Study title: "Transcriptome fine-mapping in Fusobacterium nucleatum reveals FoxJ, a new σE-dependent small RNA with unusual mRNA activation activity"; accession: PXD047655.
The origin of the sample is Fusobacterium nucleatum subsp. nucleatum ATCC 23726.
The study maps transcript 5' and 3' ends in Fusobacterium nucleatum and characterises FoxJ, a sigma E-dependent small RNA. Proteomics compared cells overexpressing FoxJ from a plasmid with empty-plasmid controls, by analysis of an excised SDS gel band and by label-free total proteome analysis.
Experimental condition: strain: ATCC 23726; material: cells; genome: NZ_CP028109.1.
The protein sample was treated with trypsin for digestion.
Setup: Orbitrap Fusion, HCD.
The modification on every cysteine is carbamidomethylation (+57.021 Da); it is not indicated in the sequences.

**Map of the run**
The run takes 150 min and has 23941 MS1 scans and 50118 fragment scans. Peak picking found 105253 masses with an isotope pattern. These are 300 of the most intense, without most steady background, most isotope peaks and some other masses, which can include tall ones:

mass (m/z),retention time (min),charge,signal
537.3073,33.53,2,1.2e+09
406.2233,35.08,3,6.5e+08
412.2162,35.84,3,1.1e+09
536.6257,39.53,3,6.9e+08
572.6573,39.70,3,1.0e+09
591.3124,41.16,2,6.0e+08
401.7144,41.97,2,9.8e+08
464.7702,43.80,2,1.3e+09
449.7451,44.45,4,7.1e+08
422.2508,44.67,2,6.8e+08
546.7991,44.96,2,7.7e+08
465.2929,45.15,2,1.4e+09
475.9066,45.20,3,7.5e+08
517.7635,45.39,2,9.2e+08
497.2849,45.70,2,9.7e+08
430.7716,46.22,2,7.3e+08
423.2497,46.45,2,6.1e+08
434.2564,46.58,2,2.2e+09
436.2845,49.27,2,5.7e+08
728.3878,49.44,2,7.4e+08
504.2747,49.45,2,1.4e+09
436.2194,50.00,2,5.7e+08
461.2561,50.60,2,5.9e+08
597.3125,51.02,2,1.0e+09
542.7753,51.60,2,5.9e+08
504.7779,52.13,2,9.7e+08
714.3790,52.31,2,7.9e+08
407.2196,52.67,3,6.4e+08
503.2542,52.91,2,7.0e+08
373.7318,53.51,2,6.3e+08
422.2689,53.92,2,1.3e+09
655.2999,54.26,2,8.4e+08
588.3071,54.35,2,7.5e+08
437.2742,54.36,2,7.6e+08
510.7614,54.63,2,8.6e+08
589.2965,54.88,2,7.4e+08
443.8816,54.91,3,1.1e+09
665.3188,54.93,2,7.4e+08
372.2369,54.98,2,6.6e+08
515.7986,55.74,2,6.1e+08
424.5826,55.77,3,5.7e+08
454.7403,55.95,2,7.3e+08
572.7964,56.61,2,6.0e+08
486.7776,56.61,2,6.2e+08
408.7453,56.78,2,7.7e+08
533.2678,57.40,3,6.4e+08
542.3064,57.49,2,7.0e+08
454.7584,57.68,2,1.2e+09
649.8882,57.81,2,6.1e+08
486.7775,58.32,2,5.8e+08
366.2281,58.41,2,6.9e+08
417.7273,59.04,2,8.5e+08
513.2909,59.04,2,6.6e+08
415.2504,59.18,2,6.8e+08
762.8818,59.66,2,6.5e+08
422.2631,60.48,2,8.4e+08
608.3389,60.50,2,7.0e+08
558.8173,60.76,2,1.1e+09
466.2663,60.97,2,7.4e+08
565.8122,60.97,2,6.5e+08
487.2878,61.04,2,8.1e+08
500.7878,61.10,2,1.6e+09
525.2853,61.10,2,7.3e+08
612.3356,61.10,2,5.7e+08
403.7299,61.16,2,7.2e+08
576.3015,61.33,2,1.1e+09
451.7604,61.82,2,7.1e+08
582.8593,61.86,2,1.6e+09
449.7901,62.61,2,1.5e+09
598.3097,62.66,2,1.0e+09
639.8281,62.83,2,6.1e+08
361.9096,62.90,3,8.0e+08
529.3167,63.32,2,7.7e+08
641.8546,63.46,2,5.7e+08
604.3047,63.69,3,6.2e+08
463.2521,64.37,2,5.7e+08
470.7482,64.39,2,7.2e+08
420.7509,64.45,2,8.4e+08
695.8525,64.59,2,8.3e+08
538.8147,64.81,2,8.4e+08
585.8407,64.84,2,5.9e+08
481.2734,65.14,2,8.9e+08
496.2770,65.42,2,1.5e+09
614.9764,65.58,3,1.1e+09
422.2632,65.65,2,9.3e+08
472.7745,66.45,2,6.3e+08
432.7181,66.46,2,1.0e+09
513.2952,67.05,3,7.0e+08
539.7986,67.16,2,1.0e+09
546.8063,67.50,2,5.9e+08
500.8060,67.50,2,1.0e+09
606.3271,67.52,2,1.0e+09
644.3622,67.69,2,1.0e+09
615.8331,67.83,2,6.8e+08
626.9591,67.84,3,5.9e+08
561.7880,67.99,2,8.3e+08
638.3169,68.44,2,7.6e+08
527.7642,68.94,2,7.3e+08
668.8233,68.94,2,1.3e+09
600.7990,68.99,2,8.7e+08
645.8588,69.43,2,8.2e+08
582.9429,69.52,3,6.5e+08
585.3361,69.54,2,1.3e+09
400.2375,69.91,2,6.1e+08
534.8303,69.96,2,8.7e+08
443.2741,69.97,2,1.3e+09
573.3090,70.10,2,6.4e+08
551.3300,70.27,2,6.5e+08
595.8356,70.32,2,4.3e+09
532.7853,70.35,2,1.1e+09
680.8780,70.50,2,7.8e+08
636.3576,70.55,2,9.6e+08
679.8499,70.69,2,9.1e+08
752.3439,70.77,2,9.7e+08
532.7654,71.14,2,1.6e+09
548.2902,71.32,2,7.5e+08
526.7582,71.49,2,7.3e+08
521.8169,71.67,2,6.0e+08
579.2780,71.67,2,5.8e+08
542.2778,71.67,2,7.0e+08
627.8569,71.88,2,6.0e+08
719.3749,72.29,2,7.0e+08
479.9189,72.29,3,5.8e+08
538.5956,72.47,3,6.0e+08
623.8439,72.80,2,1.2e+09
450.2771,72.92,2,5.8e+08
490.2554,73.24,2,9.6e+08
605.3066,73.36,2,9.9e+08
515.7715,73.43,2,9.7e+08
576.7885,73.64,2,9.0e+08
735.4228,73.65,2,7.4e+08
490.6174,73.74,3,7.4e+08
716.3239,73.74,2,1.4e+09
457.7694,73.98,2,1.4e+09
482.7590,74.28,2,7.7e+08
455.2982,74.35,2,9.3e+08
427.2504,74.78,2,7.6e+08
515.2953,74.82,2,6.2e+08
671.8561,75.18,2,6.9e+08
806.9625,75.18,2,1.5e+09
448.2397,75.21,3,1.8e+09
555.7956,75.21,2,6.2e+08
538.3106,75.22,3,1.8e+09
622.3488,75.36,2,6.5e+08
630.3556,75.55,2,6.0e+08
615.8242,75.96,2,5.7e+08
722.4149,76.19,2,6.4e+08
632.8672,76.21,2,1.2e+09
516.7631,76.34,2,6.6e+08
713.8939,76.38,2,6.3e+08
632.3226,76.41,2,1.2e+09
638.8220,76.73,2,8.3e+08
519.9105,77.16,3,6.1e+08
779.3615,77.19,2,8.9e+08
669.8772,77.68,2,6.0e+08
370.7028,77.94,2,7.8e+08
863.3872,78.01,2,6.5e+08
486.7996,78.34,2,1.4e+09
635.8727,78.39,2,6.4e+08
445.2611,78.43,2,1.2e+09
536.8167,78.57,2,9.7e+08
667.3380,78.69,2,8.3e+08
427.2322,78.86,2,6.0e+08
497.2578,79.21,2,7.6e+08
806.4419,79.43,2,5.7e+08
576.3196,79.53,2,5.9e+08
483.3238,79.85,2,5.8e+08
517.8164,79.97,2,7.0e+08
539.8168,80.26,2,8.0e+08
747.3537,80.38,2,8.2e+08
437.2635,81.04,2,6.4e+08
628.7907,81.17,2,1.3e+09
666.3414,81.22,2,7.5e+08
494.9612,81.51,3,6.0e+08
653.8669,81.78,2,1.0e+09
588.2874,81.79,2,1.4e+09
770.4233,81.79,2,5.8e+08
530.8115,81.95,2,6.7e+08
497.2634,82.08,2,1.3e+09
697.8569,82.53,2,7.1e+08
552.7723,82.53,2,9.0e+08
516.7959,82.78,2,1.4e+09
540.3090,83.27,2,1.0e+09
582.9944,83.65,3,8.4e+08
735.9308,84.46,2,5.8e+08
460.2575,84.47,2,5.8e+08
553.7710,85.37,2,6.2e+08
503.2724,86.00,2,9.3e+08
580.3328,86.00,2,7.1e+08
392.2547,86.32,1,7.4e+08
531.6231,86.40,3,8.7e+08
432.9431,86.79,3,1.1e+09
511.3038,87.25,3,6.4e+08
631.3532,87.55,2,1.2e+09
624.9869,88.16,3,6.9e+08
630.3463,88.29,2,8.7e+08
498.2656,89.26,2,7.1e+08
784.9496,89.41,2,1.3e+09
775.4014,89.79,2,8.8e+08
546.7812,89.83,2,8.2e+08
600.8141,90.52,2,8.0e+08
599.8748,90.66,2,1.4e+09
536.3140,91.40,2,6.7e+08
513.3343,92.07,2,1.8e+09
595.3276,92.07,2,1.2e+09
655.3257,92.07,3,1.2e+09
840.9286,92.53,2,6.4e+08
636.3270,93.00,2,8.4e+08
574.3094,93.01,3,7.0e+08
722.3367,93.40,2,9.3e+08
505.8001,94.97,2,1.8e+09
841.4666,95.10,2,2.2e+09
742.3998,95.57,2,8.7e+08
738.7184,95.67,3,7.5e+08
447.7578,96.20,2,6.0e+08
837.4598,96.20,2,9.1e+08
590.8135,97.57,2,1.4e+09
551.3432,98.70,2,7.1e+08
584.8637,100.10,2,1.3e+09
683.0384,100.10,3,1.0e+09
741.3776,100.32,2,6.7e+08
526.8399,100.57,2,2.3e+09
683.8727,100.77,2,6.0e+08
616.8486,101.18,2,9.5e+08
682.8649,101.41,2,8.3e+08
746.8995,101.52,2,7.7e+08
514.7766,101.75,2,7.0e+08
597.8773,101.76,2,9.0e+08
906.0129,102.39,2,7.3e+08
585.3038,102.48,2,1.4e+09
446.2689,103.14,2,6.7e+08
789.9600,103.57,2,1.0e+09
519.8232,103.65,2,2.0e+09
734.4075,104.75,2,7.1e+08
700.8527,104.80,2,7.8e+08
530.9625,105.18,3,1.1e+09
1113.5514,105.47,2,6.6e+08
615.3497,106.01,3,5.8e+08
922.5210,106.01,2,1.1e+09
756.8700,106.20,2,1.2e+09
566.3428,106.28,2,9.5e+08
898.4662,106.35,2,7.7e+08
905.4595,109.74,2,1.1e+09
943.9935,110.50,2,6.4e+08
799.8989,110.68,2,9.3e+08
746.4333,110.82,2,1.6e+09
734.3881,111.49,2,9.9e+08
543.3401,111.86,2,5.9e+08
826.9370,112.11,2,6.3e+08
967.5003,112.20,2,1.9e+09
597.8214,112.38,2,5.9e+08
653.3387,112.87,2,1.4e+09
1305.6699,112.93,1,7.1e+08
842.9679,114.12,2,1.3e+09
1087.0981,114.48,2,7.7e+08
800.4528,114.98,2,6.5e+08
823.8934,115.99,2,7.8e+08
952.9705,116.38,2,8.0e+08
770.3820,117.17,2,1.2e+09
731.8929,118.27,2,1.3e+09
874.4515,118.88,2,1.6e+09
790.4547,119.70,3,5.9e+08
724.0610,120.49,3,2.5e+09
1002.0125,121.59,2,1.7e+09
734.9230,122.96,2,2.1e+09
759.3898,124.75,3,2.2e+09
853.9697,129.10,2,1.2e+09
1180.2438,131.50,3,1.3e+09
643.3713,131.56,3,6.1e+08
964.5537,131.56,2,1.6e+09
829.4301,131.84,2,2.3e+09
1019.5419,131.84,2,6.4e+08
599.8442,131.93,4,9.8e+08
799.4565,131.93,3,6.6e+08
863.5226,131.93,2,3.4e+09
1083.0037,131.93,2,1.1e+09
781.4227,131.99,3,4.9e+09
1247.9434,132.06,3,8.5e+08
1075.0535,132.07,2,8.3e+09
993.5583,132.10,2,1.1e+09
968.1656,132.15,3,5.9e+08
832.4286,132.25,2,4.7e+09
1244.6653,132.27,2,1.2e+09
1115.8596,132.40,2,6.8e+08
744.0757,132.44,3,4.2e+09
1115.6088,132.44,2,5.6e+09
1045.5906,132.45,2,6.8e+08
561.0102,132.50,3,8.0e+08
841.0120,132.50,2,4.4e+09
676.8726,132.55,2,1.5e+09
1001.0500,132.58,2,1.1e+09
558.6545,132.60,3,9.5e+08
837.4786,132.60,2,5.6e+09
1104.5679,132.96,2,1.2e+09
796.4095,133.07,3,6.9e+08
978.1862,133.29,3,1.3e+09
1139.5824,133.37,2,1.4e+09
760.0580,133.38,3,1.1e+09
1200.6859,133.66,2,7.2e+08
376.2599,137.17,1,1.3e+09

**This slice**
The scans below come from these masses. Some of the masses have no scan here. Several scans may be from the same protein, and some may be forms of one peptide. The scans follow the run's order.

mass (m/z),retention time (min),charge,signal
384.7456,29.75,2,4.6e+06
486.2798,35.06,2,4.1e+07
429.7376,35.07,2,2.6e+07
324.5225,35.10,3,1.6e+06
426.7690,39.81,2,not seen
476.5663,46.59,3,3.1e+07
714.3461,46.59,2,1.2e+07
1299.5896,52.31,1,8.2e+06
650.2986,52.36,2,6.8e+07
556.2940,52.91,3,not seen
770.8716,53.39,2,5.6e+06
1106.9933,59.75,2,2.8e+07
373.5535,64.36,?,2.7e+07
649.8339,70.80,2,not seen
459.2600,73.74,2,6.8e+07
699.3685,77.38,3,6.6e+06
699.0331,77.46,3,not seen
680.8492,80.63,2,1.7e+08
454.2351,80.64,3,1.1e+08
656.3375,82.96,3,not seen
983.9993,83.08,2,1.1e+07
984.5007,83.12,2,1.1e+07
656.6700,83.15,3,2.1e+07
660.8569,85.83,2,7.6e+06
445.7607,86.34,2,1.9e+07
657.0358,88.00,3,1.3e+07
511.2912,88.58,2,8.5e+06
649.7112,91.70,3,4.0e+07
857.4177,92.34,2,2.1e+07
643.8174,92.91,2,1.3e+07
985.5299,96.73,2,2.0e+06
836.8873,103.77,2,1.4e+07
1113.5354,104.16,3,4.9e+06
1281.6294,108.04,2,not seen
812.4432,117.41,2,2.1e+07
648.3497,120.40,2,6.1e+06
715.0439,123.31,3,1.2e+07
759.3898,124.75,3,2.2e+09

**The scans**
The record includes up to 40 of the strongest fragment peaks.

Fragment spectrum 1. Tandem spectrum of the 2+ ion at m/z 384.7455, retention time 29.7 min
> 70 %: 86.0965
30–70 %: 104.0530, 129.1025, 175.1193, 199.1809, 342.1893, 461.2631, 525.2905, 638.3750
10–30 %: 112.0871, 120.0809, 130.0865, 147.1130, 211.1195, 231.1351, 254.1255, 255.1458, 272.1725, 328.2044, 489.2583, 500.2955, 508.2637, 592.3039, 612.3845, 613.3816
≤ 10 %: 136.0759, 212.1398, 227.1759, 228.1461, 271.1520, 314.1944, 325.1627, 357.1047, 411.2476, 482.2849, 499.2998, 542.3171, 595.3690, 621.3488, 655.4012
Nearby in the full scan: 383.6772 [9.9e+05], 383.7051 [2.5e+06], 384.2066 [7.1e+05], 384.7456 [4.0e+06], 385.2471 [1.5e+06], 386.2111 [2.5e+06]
Peak annotations:
175.1193 y1
272.1725 y2
499.2998 y5
612.3845 y6
255.1458 y2-NH3
212.1398 b4-NH3++
86.0965 imm. L/I
112.0871 imm. R-NH3
Call: RIGLGPR
Reliability: very likely, 95%
Alternative assignments: none found
Protein: Peptidase S8/S53 domain-containing protein (HMPREF0397_1075, D5RCZ0)

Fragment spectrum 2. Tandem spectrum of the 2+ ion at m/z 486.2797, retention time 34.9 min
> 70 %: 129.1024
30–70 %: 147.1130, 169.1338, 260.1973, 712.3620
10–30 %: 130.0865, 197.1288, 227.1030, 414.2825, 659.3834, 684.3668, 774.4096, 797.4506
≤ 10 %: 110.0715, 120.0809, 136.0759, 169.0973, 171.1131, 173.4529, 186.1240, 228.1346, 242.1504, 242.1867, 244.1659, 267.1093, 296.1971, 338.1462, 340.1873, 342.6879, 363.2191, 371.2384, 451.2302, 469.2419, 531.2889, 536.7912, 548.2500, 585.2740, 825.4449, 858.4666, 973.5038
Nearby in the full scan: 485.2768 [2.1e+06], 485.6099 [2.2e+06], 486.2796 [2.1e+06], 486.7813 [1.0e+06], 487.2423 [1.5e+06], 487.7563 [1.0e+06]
Peak annotations:
147.1130 y1
260.1973 y2
858.4666 y7
371.2384 b3
712.3620 b6
825.4449 b7
129.1024 y1-H2O
130.0865 y1-NH3
242.1867 y2-H2O
197.1288 b2-H2O
469.2419 b4-NH3
684.3668 a6
797.4506 a7
340.1873 internal-PEL
Call: LTRDPELK
Reliability: very likely, 95%
Alternative assignments: none found
Protein: Single-stranded DNA-binding protein (ssb, Q8RE26)

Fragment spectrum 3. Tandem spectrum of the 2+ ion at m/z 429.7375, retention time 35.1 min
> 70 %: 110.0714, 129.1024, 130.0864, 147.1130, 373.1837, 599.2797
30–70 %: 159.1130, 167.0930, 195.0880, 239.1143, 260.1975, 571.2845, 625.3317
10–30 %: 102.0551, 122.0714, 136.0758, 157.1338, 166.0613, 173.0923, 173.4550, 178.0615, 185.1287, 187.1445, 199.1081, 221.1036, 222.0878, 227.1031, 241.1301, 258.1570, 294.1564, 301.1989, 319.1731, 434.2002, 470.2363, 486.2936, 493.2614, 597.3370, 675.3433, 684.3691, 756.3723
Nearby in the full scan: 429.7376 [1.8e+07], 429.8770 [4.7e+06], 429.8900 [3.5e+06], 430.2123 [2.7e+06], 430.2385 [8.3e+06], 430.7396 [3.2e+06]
Compared with scan 2, this peptide measures about 113.08 Da lighter. The two peak together, so the shorter may have broken off the longer in the ion source. Shared peaks include that scan's y1 and y2. Shifted by that mass: that scan's b3 to 258.1570 (b2 here), b6 to 599.2797 (b5 here).
Peak annotations:
147.1130 y1
260.1975 y2
486.2936 y4
258.1570 b2
373.1837 b3
470.2363 b4
599.2797 b5
129.1024 y1-H2O
130.0864 y1-NH3
241.1301 b2-NH3
571.2845 a5
102.0551 imm. E
Call: TRDPELK
Reliability: near certain, 98%
Alternative assignments: none found
Protein: Single-stranded DNA-binding protein (ssb, Q8RE26)

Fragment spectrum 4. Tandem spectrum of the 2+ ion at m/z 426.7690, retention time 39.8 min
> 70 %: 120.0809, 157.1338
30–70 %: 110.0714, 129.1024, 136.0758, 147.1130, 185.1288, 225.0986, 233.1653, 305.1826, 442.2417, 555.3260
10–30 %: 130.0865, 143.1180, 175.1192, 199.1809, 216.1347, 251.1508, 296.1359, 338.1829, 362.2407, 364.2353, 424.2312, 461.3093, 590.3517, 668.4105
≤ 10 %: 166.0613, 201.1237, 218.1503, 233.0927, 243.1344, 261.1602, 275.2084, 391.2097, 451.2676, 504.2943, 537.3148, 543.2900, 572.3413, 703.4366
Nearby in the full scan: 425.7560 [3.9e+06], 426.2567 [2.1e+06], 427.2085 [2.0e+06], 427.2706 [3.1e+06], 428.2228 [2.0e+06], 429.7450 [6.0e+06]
Peak annotations:
147.1130 y1
218.1503 y2
305.1826 y3
442.2417 y4
555.3260 y5
668.4105 y6
185.1288 b2
129.1024 y1-H2O
130.0865 y1-NH3
201.1237 y2-NH3
424.2312 y4-H2O
537.3148 y5-H2O
157.1338 a2
225.0986 internal-HS
251.1508 internal-IH
296.1359 internal-HSA
338.1829 internal-IHS
364.2353 internal-IIH
451.2676 internal-IIHS
110.0714 imm. H
Call: ALIIHSAK
Reliability: near certain, 99%
Alternative assignments: none found
Protein: Peptidase S8/S53 domain-containing protein (HMPREF0397_1075, D5RCZ0)

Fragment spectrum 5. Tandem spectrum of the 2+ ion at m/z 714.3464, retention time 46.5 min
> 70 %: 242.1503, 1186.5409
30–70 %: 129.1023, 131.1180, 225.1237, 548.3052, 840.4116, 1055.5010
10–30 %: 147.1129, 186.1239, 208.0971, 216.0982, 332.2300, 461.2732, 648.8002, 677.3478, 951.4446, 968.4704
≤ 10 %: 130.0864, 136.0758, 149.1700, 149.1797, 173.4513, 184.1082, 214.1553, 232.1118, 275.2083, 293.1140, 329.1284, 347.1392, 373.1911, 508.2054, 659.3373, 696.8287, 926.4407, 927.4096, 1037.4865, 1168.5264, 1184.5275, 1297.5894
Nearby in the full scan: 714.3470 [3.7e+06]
Peak annotations:
147.1129 y1
275.2083 y2
332.2300 y3
461.2732 y4
548.3052 y5
677.3478 y6
840.4116 y7
968.4704 y8
1055.5010 y9
1186.5409 y10
242.1503 b2
373.1911 b3
129.1023 y1-H2O
130.0864 y1-NH3
659.3373 y6-H2O
951.4446 y8-NH3
1037.4865 y9-H2O
1168.5264 y10-H2O
648.8002 y11-H2O++
225.1237 b2-NH3
214.1553 a2
186.1239 internal-GK
216.0982 internal-SQ
293.1140 internal-YE
329.1284 internal-QMS-H2O
347.1392 internal-QMS
508.2054 internal-SQYE
136.0758 imm. Y
Call: LQMSQYESEGKK
Reliability: near certain, 99%
Alternative assignments: none found
Protein: Single-stranded DNA-binding protein (ssb, Q8RE26)

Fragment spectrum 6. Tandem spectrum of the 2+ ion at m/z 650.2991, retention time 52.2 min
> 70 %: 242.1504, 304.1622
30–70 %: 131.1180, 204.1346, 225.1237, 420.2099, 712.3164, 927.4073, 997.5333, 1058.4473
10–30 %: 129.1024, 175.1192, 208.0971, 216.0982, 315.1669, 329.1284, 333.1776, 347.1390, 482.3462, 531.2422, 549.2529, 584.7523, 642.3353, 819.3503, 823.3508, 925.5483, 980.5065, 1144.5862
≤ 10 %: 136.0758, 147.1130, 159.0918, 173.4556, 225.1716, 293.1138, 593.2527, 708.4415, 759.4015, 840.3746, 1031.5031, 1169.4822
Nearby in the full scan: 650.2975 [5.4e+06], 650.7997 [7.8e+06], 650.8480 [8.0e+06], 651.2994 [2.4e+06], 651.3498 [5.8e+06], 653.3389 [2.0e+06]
Against scan 5, the neutral mass is about 128.09 Da lighter. The peaks in common include that scan's b2 and y1. Moved by the same mass: scan 5's y3 to 204.1346 (y2 here), y4 to 333.1776 (y3 here), y5 to 420.2099 (y4 here), y6 to 549.2529 (y5 here), y7 to 712.3164 (y6 here).
Peak annotations:
147.1130 y1
204.1346 y2
333.1776 y3
420.2099 y4
549.2529 y5
712.3164 y6
840.3746 y7
927.4073 y8
1058.4473 y9
242.1504 b2
129.1024 y1-H2O
315.1669 y3-H2O
531.2422 y5-H2O
823.3508 y7-NH3
1169.4822 y10-NH3
584.7523 y10-H2O++
225.1237 b2-NH3
216.0982 internal-SQ
293.1138 internal-YE
329.1284 internal-QMS-H2O
347.1390 internal-QMS
136.0758 imm. Y
Call: LQMSQYESEGK
Reliability: near certain, 99%
Alternative assignments: none found
Protein: Single-stranded DNA-binding protein (ssb, Q8RE26)
Another precursor seems to contribute: RIVLPESSDER [z=2] - y1 175.1192, y2 304.1622, b4 482.3462, y5 593.2527, b6 708.4415, y7 819.3503, b9 997.5333, y9 1031.5031, y10 1144.5862

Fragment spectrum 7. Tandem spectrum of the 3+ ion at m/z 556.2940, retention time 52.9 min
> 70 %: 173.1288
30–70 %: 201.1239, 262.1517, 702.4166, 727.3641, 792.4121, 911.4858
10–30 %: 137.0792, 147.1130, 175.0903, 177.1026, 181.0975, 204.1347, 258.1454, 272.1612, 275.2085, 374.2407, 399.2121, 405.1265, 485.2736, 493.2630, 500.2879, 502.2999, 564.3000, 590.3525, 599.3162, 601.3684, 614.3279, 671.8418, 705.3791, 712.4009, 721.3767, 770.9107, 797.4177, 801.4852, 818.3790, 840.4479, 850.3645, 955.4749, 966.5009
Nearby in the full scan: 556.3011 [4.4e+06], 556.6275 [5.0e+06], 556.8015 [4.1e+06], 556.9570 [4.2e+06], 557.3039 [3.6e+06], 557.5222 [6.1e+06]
Peak annotations:
147.1130 y1
275.2085 y2
590.3525 y5
705.3791 y6
792.4121 y7
955.4749 y8
599.3162 b5
712.4009 b6
Call: NNKIELYSDSDIKK
Reliability: near certain, 99%
Alternative assignments: none found
Protein: Peptidase S8/S53 domain-containing protein (HMPREF0397_1075, D5RCZ0)
Another precursor seems to contribute: MAGQHGNATVTVQNLK [z=3] - y3 374.2407, y4 502.2999, y5 601.3684, y6 702.4166, y7 801.4852

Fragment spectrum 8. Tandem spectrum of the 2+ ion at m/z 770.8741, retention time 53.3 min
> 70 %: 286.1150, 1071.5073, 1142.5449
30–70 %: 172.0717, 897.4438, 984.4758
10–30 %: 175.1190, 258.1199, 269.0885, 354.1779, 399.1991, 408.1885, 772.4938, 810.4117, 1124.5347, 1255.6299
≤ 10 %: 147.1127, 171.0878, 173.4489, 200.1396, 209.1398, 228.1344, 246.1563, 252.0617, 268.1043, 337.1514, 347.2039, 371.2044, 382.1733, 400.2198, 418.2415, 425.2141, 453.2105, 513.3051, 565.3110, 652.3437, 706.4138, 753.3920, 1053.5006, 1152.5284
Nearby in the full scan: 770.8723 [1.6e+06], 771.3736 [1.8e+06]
Peak annotations:
175.1190 y1
246.1563 y2
347.2039 y3
418.2415 y4
565.3110 y5
652.3437 y6
753.3920 y7
810.4117 y8
897.4438 y9
984.4758 y10
1071.5073 y11
1142.5449 y12
1255.6299 y13
172.0717 b2
286.1150 b3
399.1991 b4
1053.5006 y11-H2O
1124.5347 y12-H2O
268.1043 b3-H2O
269.0885 b3-NH3
382.1733 b4-NH3
453.2105 b5-NH3
258.1199 a3
371.2044 a4
200.1396 internal-NI-CO
228.1344 internal-NI
Call: NGNIASSSGTSFATAR
Reliability: near certain, 99%
Alternative assignments: none found
Protein: Peptidase S8/S53 domain-containing protein (HMPREF0397_1075, D5RCZ0)

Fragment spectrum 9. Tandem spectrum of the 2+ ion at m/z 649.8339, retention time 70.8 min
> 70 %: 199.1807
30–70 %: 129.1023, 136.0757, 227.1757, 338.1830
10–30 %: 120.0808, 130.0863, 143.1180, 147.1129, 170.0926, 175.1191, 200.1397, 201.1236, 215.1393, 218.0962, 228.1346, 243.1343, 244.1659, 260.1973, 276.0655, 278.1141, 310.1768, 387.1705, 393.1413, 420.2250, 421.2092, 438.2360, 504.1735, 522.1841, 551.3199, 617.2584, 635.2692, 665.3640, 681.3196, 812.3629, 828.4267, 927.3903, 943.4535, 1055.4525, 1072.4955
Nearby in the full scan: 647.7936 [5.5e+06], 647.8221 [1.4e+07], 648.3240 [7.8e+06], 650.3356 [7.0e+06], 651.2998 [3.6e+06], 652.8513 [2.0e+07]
Peak annotations:
147.1129 y1
310.1768 y2
438.2360 y3
551.3199 y4
665.3640 y5
828.4267 y6
943.4535 y7
1072.4955 y8
227.1757 b2
129.1023 y1-H2O
130.0863 y1-NH3
420.2250 y3-H2O
421.2092 y3-NH3
199.1807 a2
200.1397 internal-NI-CO
215.1393 internal-LE-CO
228.1346 internal-NI
243.1343 internal-LE
278.1141 internal-YN
393.1413 internal-DYN
522.1841 internal-EDYN
136.0757 imm. Y
Call: ILEDYNIQYK
Reliability: near certain, 99%
Alternative assignments: none found
Protein: Peptidase S8/S53 domain-containing protein (HMPREF0397_1075, D5RCZ0)

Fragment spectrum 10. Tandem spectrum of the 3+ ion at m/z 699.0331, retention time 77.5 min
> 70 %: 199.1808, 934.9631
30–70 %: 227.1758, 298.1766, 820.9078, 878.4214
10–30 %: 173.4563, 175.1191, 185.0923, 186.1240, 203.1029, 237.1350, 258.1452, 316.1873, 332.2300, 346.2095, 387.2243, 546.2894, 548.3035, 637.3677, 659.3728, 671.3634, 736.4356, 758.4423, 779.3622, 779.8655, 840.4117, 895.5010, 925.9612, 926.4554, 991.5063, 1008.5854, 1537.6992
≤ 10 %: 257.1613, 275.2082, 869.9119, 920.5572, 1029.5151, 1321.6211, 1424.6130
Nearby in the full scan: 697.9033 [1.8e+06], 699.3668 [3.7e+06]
Relative to scan 5, this peptide measures about 667.40 Da heavier. The peaks in common include that scan's y2, y3, y5 and y7.
Peak annotations:
275.2082 y2
332.2300 y3
548.3035 y5
840.4117 y7
820.9078 y14++
878.4214 y15++
934.9631 y16++
991.5063 y17++
227.1758 b2
869.9119 y15-NH3++
925.9612 y16-H2O++
926.4554 y16-NH3++
199.1808 a2
186.1240 internal-GK
Call: ILLN(+0.98)GRLQMSQYESEGKK
Reliability: very likely, 90%
Alternative assignments: none found
Protein: Single-stranded DNA-binding protein (ssb, Q8RE26)

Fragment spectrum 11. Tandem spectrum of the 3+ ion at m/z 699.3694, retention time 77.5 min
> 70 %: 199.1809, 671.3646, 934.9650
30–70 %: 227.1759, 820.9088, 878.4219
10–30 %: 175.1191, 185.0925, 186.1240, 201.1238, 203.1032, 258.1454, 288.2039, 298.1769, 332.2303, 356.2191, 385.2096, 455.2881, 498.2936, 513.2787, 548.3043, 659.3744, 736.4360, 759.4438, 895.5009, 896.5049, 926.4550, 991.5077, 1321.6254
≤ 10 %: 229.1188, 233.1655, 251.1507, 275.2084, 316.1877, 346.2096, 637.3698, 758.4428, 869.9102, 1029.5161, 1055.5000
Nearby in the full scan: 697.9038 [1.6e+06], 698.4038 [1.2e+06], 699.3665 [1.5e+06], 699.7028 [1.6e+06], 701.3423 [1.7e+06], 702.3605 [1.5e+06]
Peak annotations:
275.2084 y2
332.2303 y3
548.3043 y5
1055.5000 y9
820.9088 y14++
878.4219 y15++
934.9650 y16++
991.5077 y17++
227.1759 b2
455.2881 b4
869.9102 y15-NH3++
926.4550 y16-NH3++
199.1809 a2
186.1240 internal-GK
201.1238 internal-LN(+0.98)-CO
229.1188 internal-LN(+0.98)
Call: ILLN(+0.98)GRLQMSQYESEGKK via the M+1 peak
Reliability: likely, 80%
Alternative assignments: none found
Protein: Single-stranded DNA-binding protein (ssb, Q8RE26), if the peptide is right

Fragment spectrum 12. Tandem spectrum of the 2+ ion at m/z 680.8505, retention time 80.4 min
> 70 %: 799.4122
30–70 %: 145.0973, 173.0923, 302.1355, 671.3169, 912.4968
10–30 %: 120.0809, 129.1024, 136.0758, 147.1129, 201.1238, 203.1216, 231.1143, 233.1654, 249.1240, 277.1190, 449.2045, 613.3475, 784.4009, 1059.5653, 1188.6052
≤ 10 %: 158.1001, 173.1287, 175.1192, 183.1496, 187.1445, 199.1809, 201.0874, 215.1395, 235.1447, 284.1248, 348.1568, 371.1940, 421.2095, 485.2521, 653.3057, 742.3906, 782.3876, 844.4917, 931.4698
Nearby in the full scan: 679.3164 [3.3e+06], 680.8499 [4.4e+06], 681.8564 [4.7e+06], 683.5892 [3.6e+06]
Peak annotations:
147.1129 y1
613.3475 y4
742.3906 y5
799.4122 y6
912.4968 y7
1059.5653 y8
1188.6052 y9
173.0923 b2
302.1355 b3
449.2045 b4
129.1024 y1-H2O
782.3876 y6-NH3
284.1248 b3-H2O
145.0973 a2
421.2095 a4
201.0874 internal-AE
249.1240 internal-EF-CO
277.1190 internal-EF
348.1568 internal-AEF
120.0809 imm. F
136.0758 imm. Y
Call: TAEFIGEYFRK
Reliability: near certain, 99%
Alternative assignments: none found
Protein: Single-stranded DNA-binding protein (ssb, Q8RE26)

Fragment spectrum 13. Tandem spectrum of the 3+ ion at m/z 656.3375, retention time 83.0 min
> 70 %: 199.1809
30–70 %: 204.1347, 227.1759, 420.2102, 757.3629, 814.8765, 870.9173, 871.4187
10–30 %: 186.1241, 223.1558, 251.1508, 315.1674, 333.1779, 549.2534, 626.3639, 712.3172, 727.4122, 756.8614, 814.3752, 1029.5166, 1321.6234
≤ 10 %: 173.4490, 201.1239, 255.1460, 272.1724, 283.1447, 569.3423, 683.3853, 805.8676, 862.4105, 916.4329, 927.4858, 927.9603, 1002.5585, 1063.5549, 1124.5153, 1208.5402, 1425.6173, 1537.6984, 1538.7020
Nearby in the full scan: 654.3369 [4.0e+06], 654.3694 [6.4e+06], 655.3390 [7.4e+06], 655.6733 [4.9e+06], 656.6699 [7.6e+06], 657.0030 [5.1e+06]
Relative to scan 10, this peptide measures about 128.09 Da lighter. The peaks in common include that scan's b2. Shifted by that mass, divided by the ion's charge: that scan's y5 to 420.2102 (y4 here), y7 to 712.3172 (y6 here), y14++ to 756.8614 (y13++ here), y15++ to 814.3752 (y14++ here), y16++ to 870.9173 (y15++ here).
Peak annotations:
204.1347 y2
333.1779 y3
420.2102 y4
549.2534 y5
712.3172 y6
756.8614 y13++
814.3752 y14++
870.9173 y15++
227.1759 b2
186.1241 y2-H2O
315.1674 y3-H2O
805.8676 y14-NH3++
862.4105 y15-NH3++
199.1809 a2
757.3629 y13++ 13C
814.8765 y14++ 13C
871.4187 y15++ 13C
Call: ILLN(+0.98)GRLQMSQYESEGK
Reliability: near certain, 98%
Alternative assignments: none found
Protein: Single-stranded DNA-binding protein (ssb, Q8RE26)

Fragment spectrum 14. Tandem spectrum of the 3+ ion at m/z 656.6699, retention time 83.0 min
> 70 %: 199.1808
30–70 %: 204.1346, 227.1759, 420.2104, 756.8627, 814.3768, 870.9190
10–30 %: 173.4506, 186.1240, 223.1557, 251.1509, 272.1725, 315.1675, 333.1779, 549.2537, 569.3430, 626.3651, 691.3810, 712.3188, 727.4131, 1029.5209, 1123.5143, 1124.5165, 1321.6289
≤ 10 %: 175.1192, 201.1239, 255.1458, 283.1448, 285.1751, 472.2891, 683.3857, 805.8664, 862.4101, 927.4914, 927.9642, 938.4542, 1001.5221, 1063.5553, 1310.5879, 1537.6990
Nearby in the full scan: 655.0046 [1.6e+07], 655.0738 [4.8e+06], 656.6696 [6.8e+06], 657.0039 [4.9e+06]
Peak annotations:
204.1346 y2
333.1779 y3
420.2104 y4
549.2537 y5
712.3188 y6
756.8627 y13++
814.3768 y14++
870.9190 y15++
227.1759 b2
186.1240 y2-H2O
315.1675 y3-H2O
805.8664 y14-NH3++
862.4101 y15-NH3++
199.1808 a2
Call: ILLN(+0.98)GRLQMSQYESEGK via the M+1 peak
Reliability: very likely, 90%
Alternative assignments: none found
Protein: Single-stranded DNA-binding protein (ssb, Q8RE26)

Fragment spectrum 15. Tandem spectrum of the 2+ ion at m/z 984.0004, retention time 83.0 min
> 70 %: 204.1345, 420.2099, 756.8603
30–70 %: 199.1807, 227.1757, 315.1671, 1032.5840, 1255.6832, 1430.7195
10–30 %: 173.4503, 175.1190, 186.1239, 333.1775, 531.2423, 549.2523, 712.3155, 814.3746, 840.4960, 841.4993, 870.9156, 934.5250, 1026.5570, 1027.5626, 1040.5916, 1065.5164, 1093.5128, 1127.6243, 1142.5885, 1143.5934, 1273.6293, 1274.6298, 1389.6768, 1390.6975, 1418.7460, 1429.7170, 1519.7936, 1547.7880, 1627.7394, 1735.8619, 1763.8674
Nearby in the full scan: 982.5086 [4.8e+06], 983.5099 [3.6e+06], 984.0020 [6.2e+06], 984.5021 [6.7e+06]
The same neutral mass as scan 13, at another charge and at about the same time. Shared peaks include that scan's y2, y3, y4, y5, y6, y13++, y14++ and y15++.
Peak annotations:
204.1345 y2
333.1775 y3
420.2099 y4
549.2523 y5
712.3155 y6
756.8603 y13++
1627.7394 y14
814.3746 y14++
870.9156 y15++
227.1757 b2
1040.5916 b9
1127.6243 b10
1255.6832 b11
1418.7460 b12
1547.7880 b13
1763.8674 b15
186.1239 y2-H2O
315.1671 y3-H2O
531.2423 y5-H2O
199.1807 a2
1519.7936 a13
1735.8619 a15
Call: ILLN(+0.98)GRLQMSQYESEGK
Reliability: near certain, 98%
Alternative assignments: none found
Protein: Single-stranded DNA-binding protein (ssb, Q8RE26)

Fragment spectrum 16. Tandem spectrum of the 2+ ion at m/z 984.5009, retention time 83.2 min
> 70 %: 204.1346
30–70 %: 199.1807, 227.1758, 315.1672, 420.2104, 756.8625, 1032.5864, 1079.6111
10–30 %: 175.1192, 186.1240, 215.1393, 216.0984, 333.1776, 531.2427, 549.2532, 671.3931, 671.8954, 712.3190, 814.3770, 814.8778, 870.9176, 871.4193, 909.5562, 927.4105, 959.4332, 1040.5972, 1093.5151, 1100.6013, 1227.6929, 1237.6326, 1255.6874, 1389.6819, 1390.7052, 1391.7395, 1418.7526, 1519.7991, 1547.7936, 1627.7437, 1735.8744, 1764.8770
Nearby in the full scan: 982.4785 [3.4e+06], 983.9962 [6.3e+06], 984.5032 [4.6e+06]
Peak annotations:
204.1346 y2
333.1776 y3
420.2104 y4
549.2532 y5
712.3190 y6
927.4105 y8
756.8625 y13++
1627.7437 y14
814.3770 y14++
870.9176 y15++
227.1758 b2
909.5562 b8
1040.5972 b9
1255.6874 b11
1418.7526 b12
1547.7936 b13
186.1240 y2-H2O
315.1672 y3-H2O
531.2427 y5-H2O
199.1807 a2
1227.6929 a11
1519.7991 a13
216.0984 internal-SQ
814.8778 y14++ 13C
871.4193 y15++ 13C
Call: ILLN(+0.98)GRLQMSQYESEGK via the M+1 peak
Reliability: very likely, 90%
Alternative assignments: none found
Protein: Single-stranded DNA-binding protein (ssb, Q8RE26)

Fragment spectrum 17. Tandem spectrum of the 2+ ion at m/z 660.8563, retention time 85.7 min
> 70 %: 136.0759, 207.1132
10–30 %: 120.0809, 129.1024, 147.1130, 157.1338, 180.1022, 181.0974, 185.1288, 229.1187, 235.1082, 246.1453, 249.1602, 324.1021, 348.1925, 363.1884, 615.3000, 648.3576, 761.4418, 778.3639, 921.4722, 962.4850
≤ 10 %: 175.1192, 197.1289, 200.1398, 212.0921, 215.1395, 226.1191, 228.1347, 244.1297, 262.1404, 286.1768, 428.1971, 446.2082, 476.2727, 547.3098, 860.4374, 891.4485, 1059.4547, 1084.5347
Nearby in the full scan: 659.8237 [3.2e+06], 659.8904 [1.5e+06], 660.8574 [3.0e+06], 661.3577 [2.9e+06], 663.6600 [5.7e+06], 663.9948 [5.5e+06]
Peak annotations:
246.1453 y2
860.4374 y7
185.1288 b2
348.1925 b3
962.4850 b8
228.1347 y2-H2O
229.1187 y2-NH3
157.1338 a2
136.0759 imm. Y
Call: IAYIDKEEINL
Reliability: near certain, 99%
Alternative assignments: none found
Protein: Dihydroorotase (pyrC, Q8RG88)

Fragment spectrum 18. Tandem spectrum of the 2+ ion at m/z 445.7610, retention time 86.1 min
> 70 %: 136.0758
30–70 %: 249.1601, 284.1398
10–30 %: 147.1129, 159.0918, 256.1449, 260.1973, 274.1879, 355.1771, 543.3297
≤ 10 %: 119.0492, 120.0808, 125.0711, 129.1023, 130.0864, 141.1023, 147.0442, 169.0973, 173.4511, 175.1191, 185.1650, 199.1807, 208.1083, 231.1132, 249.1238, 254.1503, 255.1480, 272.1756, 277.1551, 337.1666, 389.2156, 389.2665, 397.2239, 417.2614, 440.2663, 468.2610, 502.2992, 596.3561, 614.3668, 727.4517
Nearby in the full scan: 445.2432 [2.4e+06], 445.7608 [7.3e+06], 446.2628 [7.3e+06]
Peak annotations:
147.1129 y1
260.1973 y2
543.3297 y4
614.3668 y5
727.4517 y6
277.1551 b2
129.1023 y1-H2O
130.0864 y1-NH3
249.1601 a2
141.1023 internal-AP-CO
169.0973 internal-AP
256.1449 internal-PW-CO
284.1398 internal-PW
355.1771 internal-APW
397.2239 internal-PWI
468.2610 internal-LAPW
136.0758 imm. Y
159.0918 imm. W
Call: YLAPWIK
Reliability: near certain, 99%
Alternative assignments: none found
Protein: Peptidase S8/S53 domain-containing protein (HMPREF0397_1075, D5RCZ0)

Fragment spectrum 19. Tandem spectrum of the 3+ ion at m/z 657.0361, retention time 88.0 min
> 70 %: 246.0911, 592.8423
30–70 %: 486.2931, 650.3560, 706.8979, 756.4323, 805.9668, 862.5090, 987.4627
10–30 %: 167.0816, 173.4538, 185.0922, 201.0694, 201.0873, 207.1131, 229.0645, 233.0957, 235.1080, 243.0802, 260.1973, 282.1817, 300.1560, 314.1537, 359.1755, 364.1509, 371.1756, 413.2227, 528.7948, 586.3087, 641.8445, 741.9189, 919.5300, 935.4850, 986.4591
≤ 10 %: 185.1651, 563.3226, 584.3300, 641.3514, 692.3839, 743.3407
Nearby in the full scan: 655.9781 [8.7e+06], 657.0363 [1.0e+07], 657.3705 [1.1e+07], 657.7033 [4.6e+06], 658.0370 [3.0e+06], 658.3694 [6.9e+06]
Peak annotations:
260.1973 y2
486.2931 y4
592.8423 y10++
650.3560 y11++
706.8979 y12++
756.4323 y13++
805.9668 y14++
862.5090 y15++
919.5300 y16++
246.0911 b2
359.1755 b3
584.3300 y10-NH3++
641.3514 y11-H2O++
641.8445 y11-NH3++
229.0645 b2-NH3
Call: MNLVVLN(+0.98)GRLTRDPELK
Reliability: likely, 70%
Alternative assignments: MNIVVLN(+0.98)GRLTRDPELK, long shot, 25%
The sequence fits with Ile and with Leu.
Protein: Single-stranded DNA-binding protein (ssb, Q8RE26)

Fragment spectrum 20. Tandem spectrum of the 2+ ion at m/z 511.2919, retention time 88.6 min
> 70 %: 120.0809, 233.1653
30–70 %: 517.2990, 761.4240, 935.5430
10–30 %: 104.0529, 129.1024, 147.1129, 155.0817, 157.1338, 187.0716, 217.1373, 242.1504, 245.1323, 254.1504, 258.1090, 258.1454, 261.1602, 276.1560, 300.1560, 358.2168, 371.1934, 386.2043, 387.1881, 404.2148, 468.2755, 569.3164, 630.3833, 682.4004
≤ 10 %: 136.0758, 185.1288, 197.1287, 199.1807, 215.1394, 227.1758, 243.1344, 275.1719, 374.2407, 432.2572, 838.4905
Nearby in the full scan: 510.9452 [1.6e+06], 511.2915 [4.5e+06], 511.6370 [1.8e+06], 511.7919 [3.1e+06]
Peak annotations:
147.1129 y1
276.1560 y2
404.2148 y3
517.2990 y4
630.3833 y5
761.4240 y6
261.1602 b2
129.1024 y1-H2O
258.1454 y2-H2O
386.2043 y3-H2O
387.1881 y3-NH3
233.1653 a2
199.1807 internal-IL-CO
217.1373 internal-IM-CO
227.1758 internal-IL
245.1323 internal-IM
258.1090 internal-QE
358.2168 internal-IMI
104.0529 imm. M
120.0809 imm. F
Call: FIMILQEK
Reliability: near certain, 99%
Alternative assignments: none found
Protein: Peptidase S8/S53 domain-containing protein (HMPREF0397_1075, D5RCZ0)
Another precursor seems to contribute: IAGELLPGVIHVSAR [z=3] - b2 185.1288, b3 242.1504, b4 371.1934, y4 432.2572, y5 569.3164, y6 682.4004, y8 838.4905, y9 935.5430

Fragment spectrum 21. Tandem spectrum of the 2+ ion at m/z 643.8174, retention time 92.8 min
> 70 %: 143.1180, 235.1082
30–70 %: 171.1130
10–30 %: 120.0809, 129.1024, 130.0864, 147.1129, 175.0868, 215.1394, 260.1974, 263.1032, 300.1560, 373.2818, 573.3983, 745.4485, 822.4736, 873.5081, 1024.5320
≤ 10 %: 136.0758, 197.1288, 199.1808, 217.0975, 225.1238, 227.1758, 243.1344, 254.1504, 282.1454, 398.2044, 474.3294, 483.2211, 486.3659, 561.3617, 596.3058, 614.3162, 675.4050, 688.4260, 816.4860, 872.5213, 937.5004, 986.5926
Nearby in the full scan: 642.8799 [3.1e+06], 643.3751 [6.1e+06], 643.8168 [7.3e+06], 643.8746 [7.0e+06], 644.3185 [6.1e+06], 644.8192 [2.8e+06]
Peak annotations:
147.1129 y1
260.1974 y2
373.2818 y3
474.3294 y4
561.3617 y5
675.4050 y6
822.4736 y7
937.5004 y8
1024.5320 y9
263.1032 b2
129.1024 y1-H2O
130.0864 y1-NH3
235.1082 a2
197.1288 internal-TL-H2O
199.1808 internal-LL-CO
215.1394 internal-TL
227.1758 internal-LL
120.0809 imm. F
Call: DFSDFNSTLLK
Reliability: near certain, 99%
Alternative assignments: none found
Protein: Peptidase S8/S53 domain-containing protein (HMPREF0397_1075, D5RCZ0)

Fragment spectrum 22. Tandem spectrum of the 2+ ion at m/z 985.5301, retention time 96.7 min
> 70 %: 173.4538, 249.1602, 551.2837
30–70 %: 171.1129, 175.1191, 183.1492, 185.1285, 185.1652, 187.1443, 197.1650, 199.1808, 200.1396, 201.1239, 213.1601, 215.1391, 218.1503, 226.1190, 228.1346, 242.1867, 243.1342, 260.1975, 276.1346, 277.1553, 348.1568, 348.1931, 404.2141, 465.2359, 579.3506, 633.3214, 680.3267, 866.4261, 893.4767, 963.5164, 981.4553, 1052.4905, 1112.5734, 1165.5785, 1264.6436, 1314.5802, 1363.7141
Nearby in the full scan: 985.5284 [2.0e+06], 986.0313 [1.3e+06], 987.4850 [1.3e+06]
Peak annotations:
218.1503 y2
404.2141 y4
551.2837 y5
680.3267 y6
866.4261 y8
981.4553 y9
1052.4905 y10
1165.5785 y11
1264.6436 y12
1363.7141 y13
242.1867 b2
200.1396 y2-H2O
201.1239 y2-NH3
465.2359 internal-TTYV
Call: KITTYVVIADSVEFGEAK
Reliability: near certain, 99%
Alternative assignments: none found
Protein: Single-stranded DNA-binding protein (ssb, Q8RE26)

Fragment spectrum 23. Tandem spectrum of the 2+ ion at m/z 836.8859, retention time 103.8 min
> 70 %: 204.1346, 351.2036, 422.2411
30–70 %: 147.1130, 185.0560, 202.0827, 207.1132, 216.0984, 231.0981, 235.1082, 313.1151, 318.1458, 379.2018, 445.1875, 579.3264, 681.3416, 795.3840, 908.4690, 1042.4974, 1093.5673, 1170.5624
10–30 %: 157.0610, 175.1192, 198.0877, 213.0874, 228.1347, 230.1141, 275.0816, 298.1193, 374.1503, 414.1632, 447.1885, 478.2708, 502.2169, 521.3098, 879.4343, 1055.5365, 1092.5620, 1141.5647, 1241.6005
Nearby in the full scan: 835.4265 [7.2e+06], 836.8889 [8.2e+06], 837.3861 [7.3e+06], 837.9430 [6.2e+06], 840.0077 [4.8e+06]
Peak annotations:
147.1130 y1
204.1346 y2
351.2036 y3
422.2411 y4
521.3098 y5
681.3416 y6
795.3840 y7
908.4690 y8
1055.5365 y9
1170.5624 y10
1241.6005 y11
185.0560 b2-H2O
313.1151 b3-H2O
414.1632 b4-H2O
198.0877 internal-SQ-H2O
216.0984 internal-SQ
228.1347 internal-IN
230.1141 internal-QT
275.0816 internal-NC
374.1503 internal-NCV
445.1875 internal-NCVA
Call: N(+0.98)SQTADFINCVAFGK
Reliability: likely, 70%
Alternative assignments: NSQ(+0.98)TADFINCVAFGK, long shot, 25%
The peaks do not settle the modification site.
Protein: Single-stranded DNA-binding protein (ssb, Q8RE26)

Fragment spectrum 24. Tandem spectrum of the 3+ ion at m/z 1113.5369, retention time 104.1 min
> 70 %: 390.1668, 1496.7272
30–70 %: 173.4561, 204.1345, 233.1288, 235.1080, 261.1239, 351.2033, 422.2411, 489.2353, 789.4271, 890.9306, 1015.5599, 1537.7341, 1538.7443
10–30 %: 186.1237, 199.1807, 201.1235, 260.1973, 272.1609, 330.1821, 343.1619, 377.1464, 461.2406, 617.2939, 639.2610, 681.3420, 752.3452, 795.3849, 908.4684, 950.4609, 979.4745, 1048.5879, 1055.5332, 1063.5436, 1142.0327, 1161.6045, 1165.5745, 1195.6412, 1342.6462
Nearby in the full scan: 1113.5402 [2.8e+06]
Peak annotations:
204.1345 y2
351.2033 y3
422.2411 y4
681.3420 y6
795.3849 y7
908.4684 y8
1055.5332 y9
1342.6462 y12
235.1080 b2
789.4271 b7
1161.6045 b10
1537.7341 b14
890.9306 b16++
1142.0327 b21++
186.1237 y2-H2O
330.1821 b3-H2O
272.1609 internal-SIA
1538.7443 b14 13C
Call: FSIAVDRPFQSSSDKN(+0.98)SQTADFINCVAFGK via the M+1 peak
Reliability: very likely, 85%
Alternative assignments: none found
Protein: Single-stranded DNA-binding protein (ssb, Q8RE26)

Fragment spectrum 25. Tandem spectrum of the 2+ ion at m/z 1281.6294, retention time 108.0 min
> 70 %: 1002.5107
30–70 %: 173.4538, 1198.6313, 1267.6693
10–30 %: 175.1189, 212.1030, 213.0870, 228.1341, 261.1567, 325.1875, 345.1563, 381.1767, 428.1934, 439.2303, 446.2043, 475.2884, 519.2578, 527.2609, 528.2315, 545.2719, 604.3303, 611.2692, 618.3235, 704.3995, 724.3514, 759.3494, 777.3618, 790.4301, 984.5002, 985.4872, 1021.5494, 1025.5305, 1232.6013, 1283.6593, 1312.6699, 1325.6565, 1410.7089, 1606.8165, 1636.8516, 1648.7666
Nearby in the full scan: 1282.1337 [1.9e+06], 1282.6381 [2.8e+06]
Peak annotations:
261.1567 y2
475.2884 y4
604.3303 y5
790.4301 y7
1002.5107 y9
1198.6313 y11
1312.6699 y12
1636.8516 y15
984.5002 y9-H2O
985.4872 y9-NH3
345.1563 b4-H2O
446.2043 b5-H2O
545.2719 b6-H2O
777.3618 b8-H2O
212.1030 internal-PN
213.0870 internal-PD
228.1341 internal-NL
325.1875 internal-PNL
439.2303 internal-PNLN
528.2315 internal-PDSVE
Call: GGFTTVMTMPNLNPVPDSVETLNK
Reliability: very likely, 90%
Alternative assignments: none found
Protein: Dihydroorotase (pyrC, Q8RG88)

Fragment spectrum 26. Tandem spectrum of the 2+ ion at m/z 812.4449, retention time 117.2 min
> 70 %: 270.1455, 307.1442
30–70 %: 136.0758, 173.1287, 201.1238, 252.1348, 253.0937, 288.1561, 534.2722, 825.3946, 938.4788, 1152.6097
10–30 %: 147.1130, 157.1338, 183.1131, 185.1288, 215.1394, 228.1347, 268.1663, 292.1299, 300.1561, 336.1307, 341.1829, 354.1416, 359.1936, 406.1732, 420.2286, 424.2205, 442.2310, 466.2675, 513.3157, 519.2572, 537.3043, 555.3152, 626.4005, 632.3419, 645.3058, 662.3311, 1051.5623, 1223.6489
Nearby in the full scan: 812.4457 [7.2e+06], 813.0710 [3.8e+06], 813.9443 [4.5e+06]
Peak annotations:
147.1130 y1
307.1442 y2
420.2286 y3
534.2722 y4
662.3311 y5
825.3946 y6
938.4788 y7
1051.5623 y8
1152.6097 y9
1223.6489 y10
201.1238 b2
288.1561 b3
645.3058 y5-NH3
183.1131 b2-H2O
270.1455 b3-H2O
555.3152 b6-H2O
173.1287 a2
157.1338 internal-LA-CO
185.1288 internal-LA
215.1394 internal-TI
228.1347 internal-NI
292.1299 internal-YQ
359.1936 internal-SSLA
406.1732 internal-YQN
519.2572 internal-IYQN
136.0758 imm. Y
Call: ISSLATIIYQNICK
Reliability: near certain, 99%
Alternative assignments: none found
Protein: Peptidase S8/S53 domain-containing protein (HMPREF0397_1075, D5RCZ0)

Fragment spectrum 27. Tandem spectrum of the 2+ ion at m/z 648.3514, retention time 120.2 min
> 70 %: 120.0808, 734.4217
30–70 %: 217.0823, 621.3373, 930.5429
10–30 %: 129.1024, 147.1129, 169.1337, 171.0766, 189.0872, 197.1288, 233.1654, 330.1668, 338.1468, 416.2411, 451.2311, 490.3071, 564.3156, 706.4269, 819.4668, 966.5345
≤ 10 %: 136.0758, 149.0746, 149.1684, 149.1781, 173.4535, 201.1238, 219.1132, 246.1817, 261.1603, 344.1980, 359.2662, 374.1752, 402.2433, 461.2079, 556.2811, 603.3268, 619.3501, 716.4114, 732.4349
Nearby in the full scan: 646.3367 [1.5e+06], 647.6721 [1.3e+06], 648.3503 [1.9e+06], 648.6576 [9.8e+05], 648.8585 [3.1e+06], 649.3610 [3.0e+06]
Peak annotations:
147.1129 y1
246.1817 y2
359.2662 y3
490.3071 y4
619.3501 y5
732.4349 y6
819.4668 y7
966.5345 y8
217.0823 b2
330.1668 b3
129.1024 y1-H2O
189.0872 a2
344.1980 internal-MLV
374.1752 internal-LEM
461.2079 internal-SLEM
120.0808 imm. F
Call: TDIFSLEMLVK
Reliability: near certain, 99%
Alternative assignments: none found
Protein: Dihydroorotase (pyrC, Q8RG88)

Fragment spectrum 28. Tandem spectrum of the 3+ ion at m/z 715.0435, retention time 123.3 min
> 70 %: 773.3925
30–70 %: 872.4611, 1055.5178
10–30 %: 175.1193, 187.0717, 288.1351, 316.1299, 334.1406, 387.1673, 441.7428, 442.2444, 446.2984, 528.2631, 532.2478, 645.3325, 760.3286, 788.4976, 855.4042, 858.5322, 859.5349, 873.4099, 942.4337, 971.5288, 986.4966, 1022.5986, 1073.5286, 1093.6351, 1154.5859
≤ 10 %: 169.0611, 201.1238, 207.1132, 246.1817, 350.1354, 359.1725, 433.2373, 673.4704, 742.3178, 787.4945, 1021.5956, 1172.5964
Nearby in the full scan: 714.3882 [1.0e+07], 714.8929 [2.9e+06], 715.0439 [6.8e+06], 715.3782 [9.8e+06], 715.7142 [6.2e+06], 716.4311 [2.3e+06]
Peak annotations:
175.1193 y1
532.2478 y4
645.3325 y5
773.3925 y7
872.4611 y8
971.5288 y9
760.3286 b7
873.4099 b8
986.4966 b9
1073.5286 b10
1172.5964 b11
742.3178 b7-H2O
855.4042 b8-H2O
1055.5178 b10-H2O
528.2631 b10-H2O++
1154.5859 b11-H2O
201.1238 internal-SL
Call: LYHGSDSLLSVVVGAINNER
Reliability: near certain, 99%
Alternative assignments: none found
Protein: Peptidase S8/S53 domain-containing protein (HMPREF0397_1075, D5RCZ0)

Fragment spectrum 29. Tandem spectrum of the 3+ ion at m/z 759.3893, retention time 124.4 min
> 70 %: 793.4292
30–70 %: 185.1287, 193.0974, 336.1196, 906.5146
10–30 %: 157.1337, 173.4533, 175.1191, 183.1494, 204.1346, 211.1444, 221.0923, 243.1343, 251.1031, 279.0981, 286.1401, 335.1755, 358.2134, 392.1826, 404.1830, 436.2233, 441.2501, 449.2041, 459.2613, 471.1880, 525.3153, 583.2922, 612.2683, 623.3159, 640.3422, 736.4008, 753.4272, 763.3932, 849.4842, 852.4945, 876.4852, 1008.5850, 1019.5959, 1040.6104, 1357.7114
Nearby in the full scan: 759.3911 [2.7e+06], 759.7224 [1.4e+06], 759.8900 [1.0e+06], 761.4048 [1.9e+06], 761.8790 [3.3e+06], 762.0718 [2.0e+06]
Peak annotations:
525.3153 y4
640.3422 y5
753.4272 y6
852.4945 y7
1008.5850 y9
1357.7114 y12
185.1287 b2
623.3159 y5-NH3
736.4008 y6-NH3
157.1337 a2
Call: LAIEEDTFSDFGVVLDHLQK
Reliability: very likely, 90%
Alternative assignments: none found
Protein: Peptidase S8/S53 domain-containing protein (HMPREF0397_1075, D5RCZ0)

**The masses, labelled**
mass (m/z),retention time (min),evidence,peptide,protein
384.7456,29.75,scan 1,RIGLGPR,Peptidase S8/S53 domain-containing protein (D5RCZ0)
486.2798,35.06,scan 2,LTRDPELK,ssb
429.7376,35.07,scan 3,TRDPELK,ssb
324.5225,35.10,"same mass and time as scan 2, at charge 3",LTRDPELK,ssb
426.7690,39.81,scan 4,ALIIHSAK,Peptidase S8/S53 domain-containing protein (D5RCZ0)
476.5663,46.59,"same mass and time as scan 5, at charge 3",LQMSQYESEGKK,ssb
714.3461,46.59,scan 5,LQMSQYESEGKK,ssb
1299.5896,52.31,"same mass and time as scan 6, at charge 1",LQMSQYESEGK,ssb
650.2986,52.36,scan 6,LQMSQYESEGK,ssb
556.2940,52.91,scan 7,NNKIELYSDSDIKK,Peptidase S8/S53 domain-containing protein (D5RCZ0)
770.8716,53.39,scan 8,NGNIASSSGTSFATAR,Peptidase S8/S53 domain-containing protein (D5RCZ0)
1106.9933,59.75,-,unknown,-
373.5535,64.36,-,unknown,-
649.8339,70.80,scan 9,ILEDYNIQYK,Peptidase S8/S53 domain-containing protein (D5RCZ0)
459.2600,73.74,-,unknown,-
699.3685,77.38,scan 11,ILLN(+0.98)GRLQMSQYESEGKK via the M+1 peak (uncertain),"ssb, if the peptide is right"
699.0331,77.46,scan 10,ILLN(+0.98)GRLQMSQYESEGKK,ssb
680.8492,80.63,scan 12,TAEFIGEYFRK,ssb
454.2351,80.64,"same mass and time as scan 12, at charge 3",TAEFIGEYFRK,ssb
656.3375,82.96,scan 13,ILLN(+0.98)GRLQMSQYESEGK,ssb
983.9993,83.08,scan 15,ILLN(+0.98)GRLQMSQYESEGK,ssb
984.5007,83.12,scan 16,ILLN(+0.98)GRLQMSQYESEGK via the M+1 peak,ssb
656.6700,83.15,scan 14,ILLN(+0.98)GRLQMSQYESEGK via the M+1 peak,ssb
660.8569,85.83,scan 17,IAYIDKEEINL,pyrC
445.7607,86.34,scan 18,YLAPWIK,Peptidase S8/S53 domain-containing protein (D5RCZ0)
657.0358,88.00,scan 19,MNLVVLN(+0.98)GRLTRDPELK (I or L uncertain),ssb
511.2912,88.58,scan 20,FIMILQEK,Peptidase S8/S53 domain-containing protein (D5RCZ0)
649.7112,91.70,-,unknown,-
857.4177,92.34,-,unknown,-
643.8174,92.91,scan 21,DFSDFNSTLLK,Peptidase S8/S53 domain-containing protein (D5RCZ0)
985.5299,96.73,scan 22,KITTYVVIADSVEFGEAK,ssb
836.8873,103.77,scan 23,N(+0.98)SQTADFINCVAFGK (site uncertain),ssb
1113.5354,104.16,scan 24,FSIAVDRPFQSSSDKN(+0.98)SQTADFINCVAFGK via the M+1 peak,ssb
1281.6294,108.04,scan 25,GGFTTVMTMPNLNPVPDSVETLNK,pyrC
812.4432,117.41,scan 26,ISSLATIIYQNICK,Peptidase S8/S53 domain-containing protein (D5RCZ0)
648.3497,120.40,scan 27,TDIFSLEMLVK,pyrC
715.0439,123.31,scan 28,LYHGSDSLLSVVVGAINNER,Peptidase S8/S53 domain-containing protein (D5RCZ0)
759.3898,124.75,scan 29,LAIEEDTFSDFGVVLDHLQK,Peptidase S8/S53 domain-containing protein (D5RCZ0)

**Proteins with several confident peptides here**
- Scans 1, 4, 7, 8, 9, 18, 20, 21, 26, 28 and 29: 11 peptides of Peptidase S8/S53 domain-containing protein (HMPREF0397_1075, D5RCZ0). These scans cover residues 30-39, 59-66, 119-125, 209-228, 253-272, 279-285, 318-347, 351-369 and 474-487 of its 497 residues.
- Scans 2, 3, 5, 6, 10, 12, 13, 14, 15, 16, 19, 22, 23 and 24: 11 peptides of Single-stranded DNA-binding protein (ssb, Q8RE26). These scans cover residues 1-17, 28-68 and 72-106 of its 154 residues. Scan 11 may belong here too.
- Scans 17, 25 and 27: 3 peptides of Dihydroorotase (pyrC, Q8RG88). These scans cover residues 80-103, 337-347 and 415-425 of its 425 residues.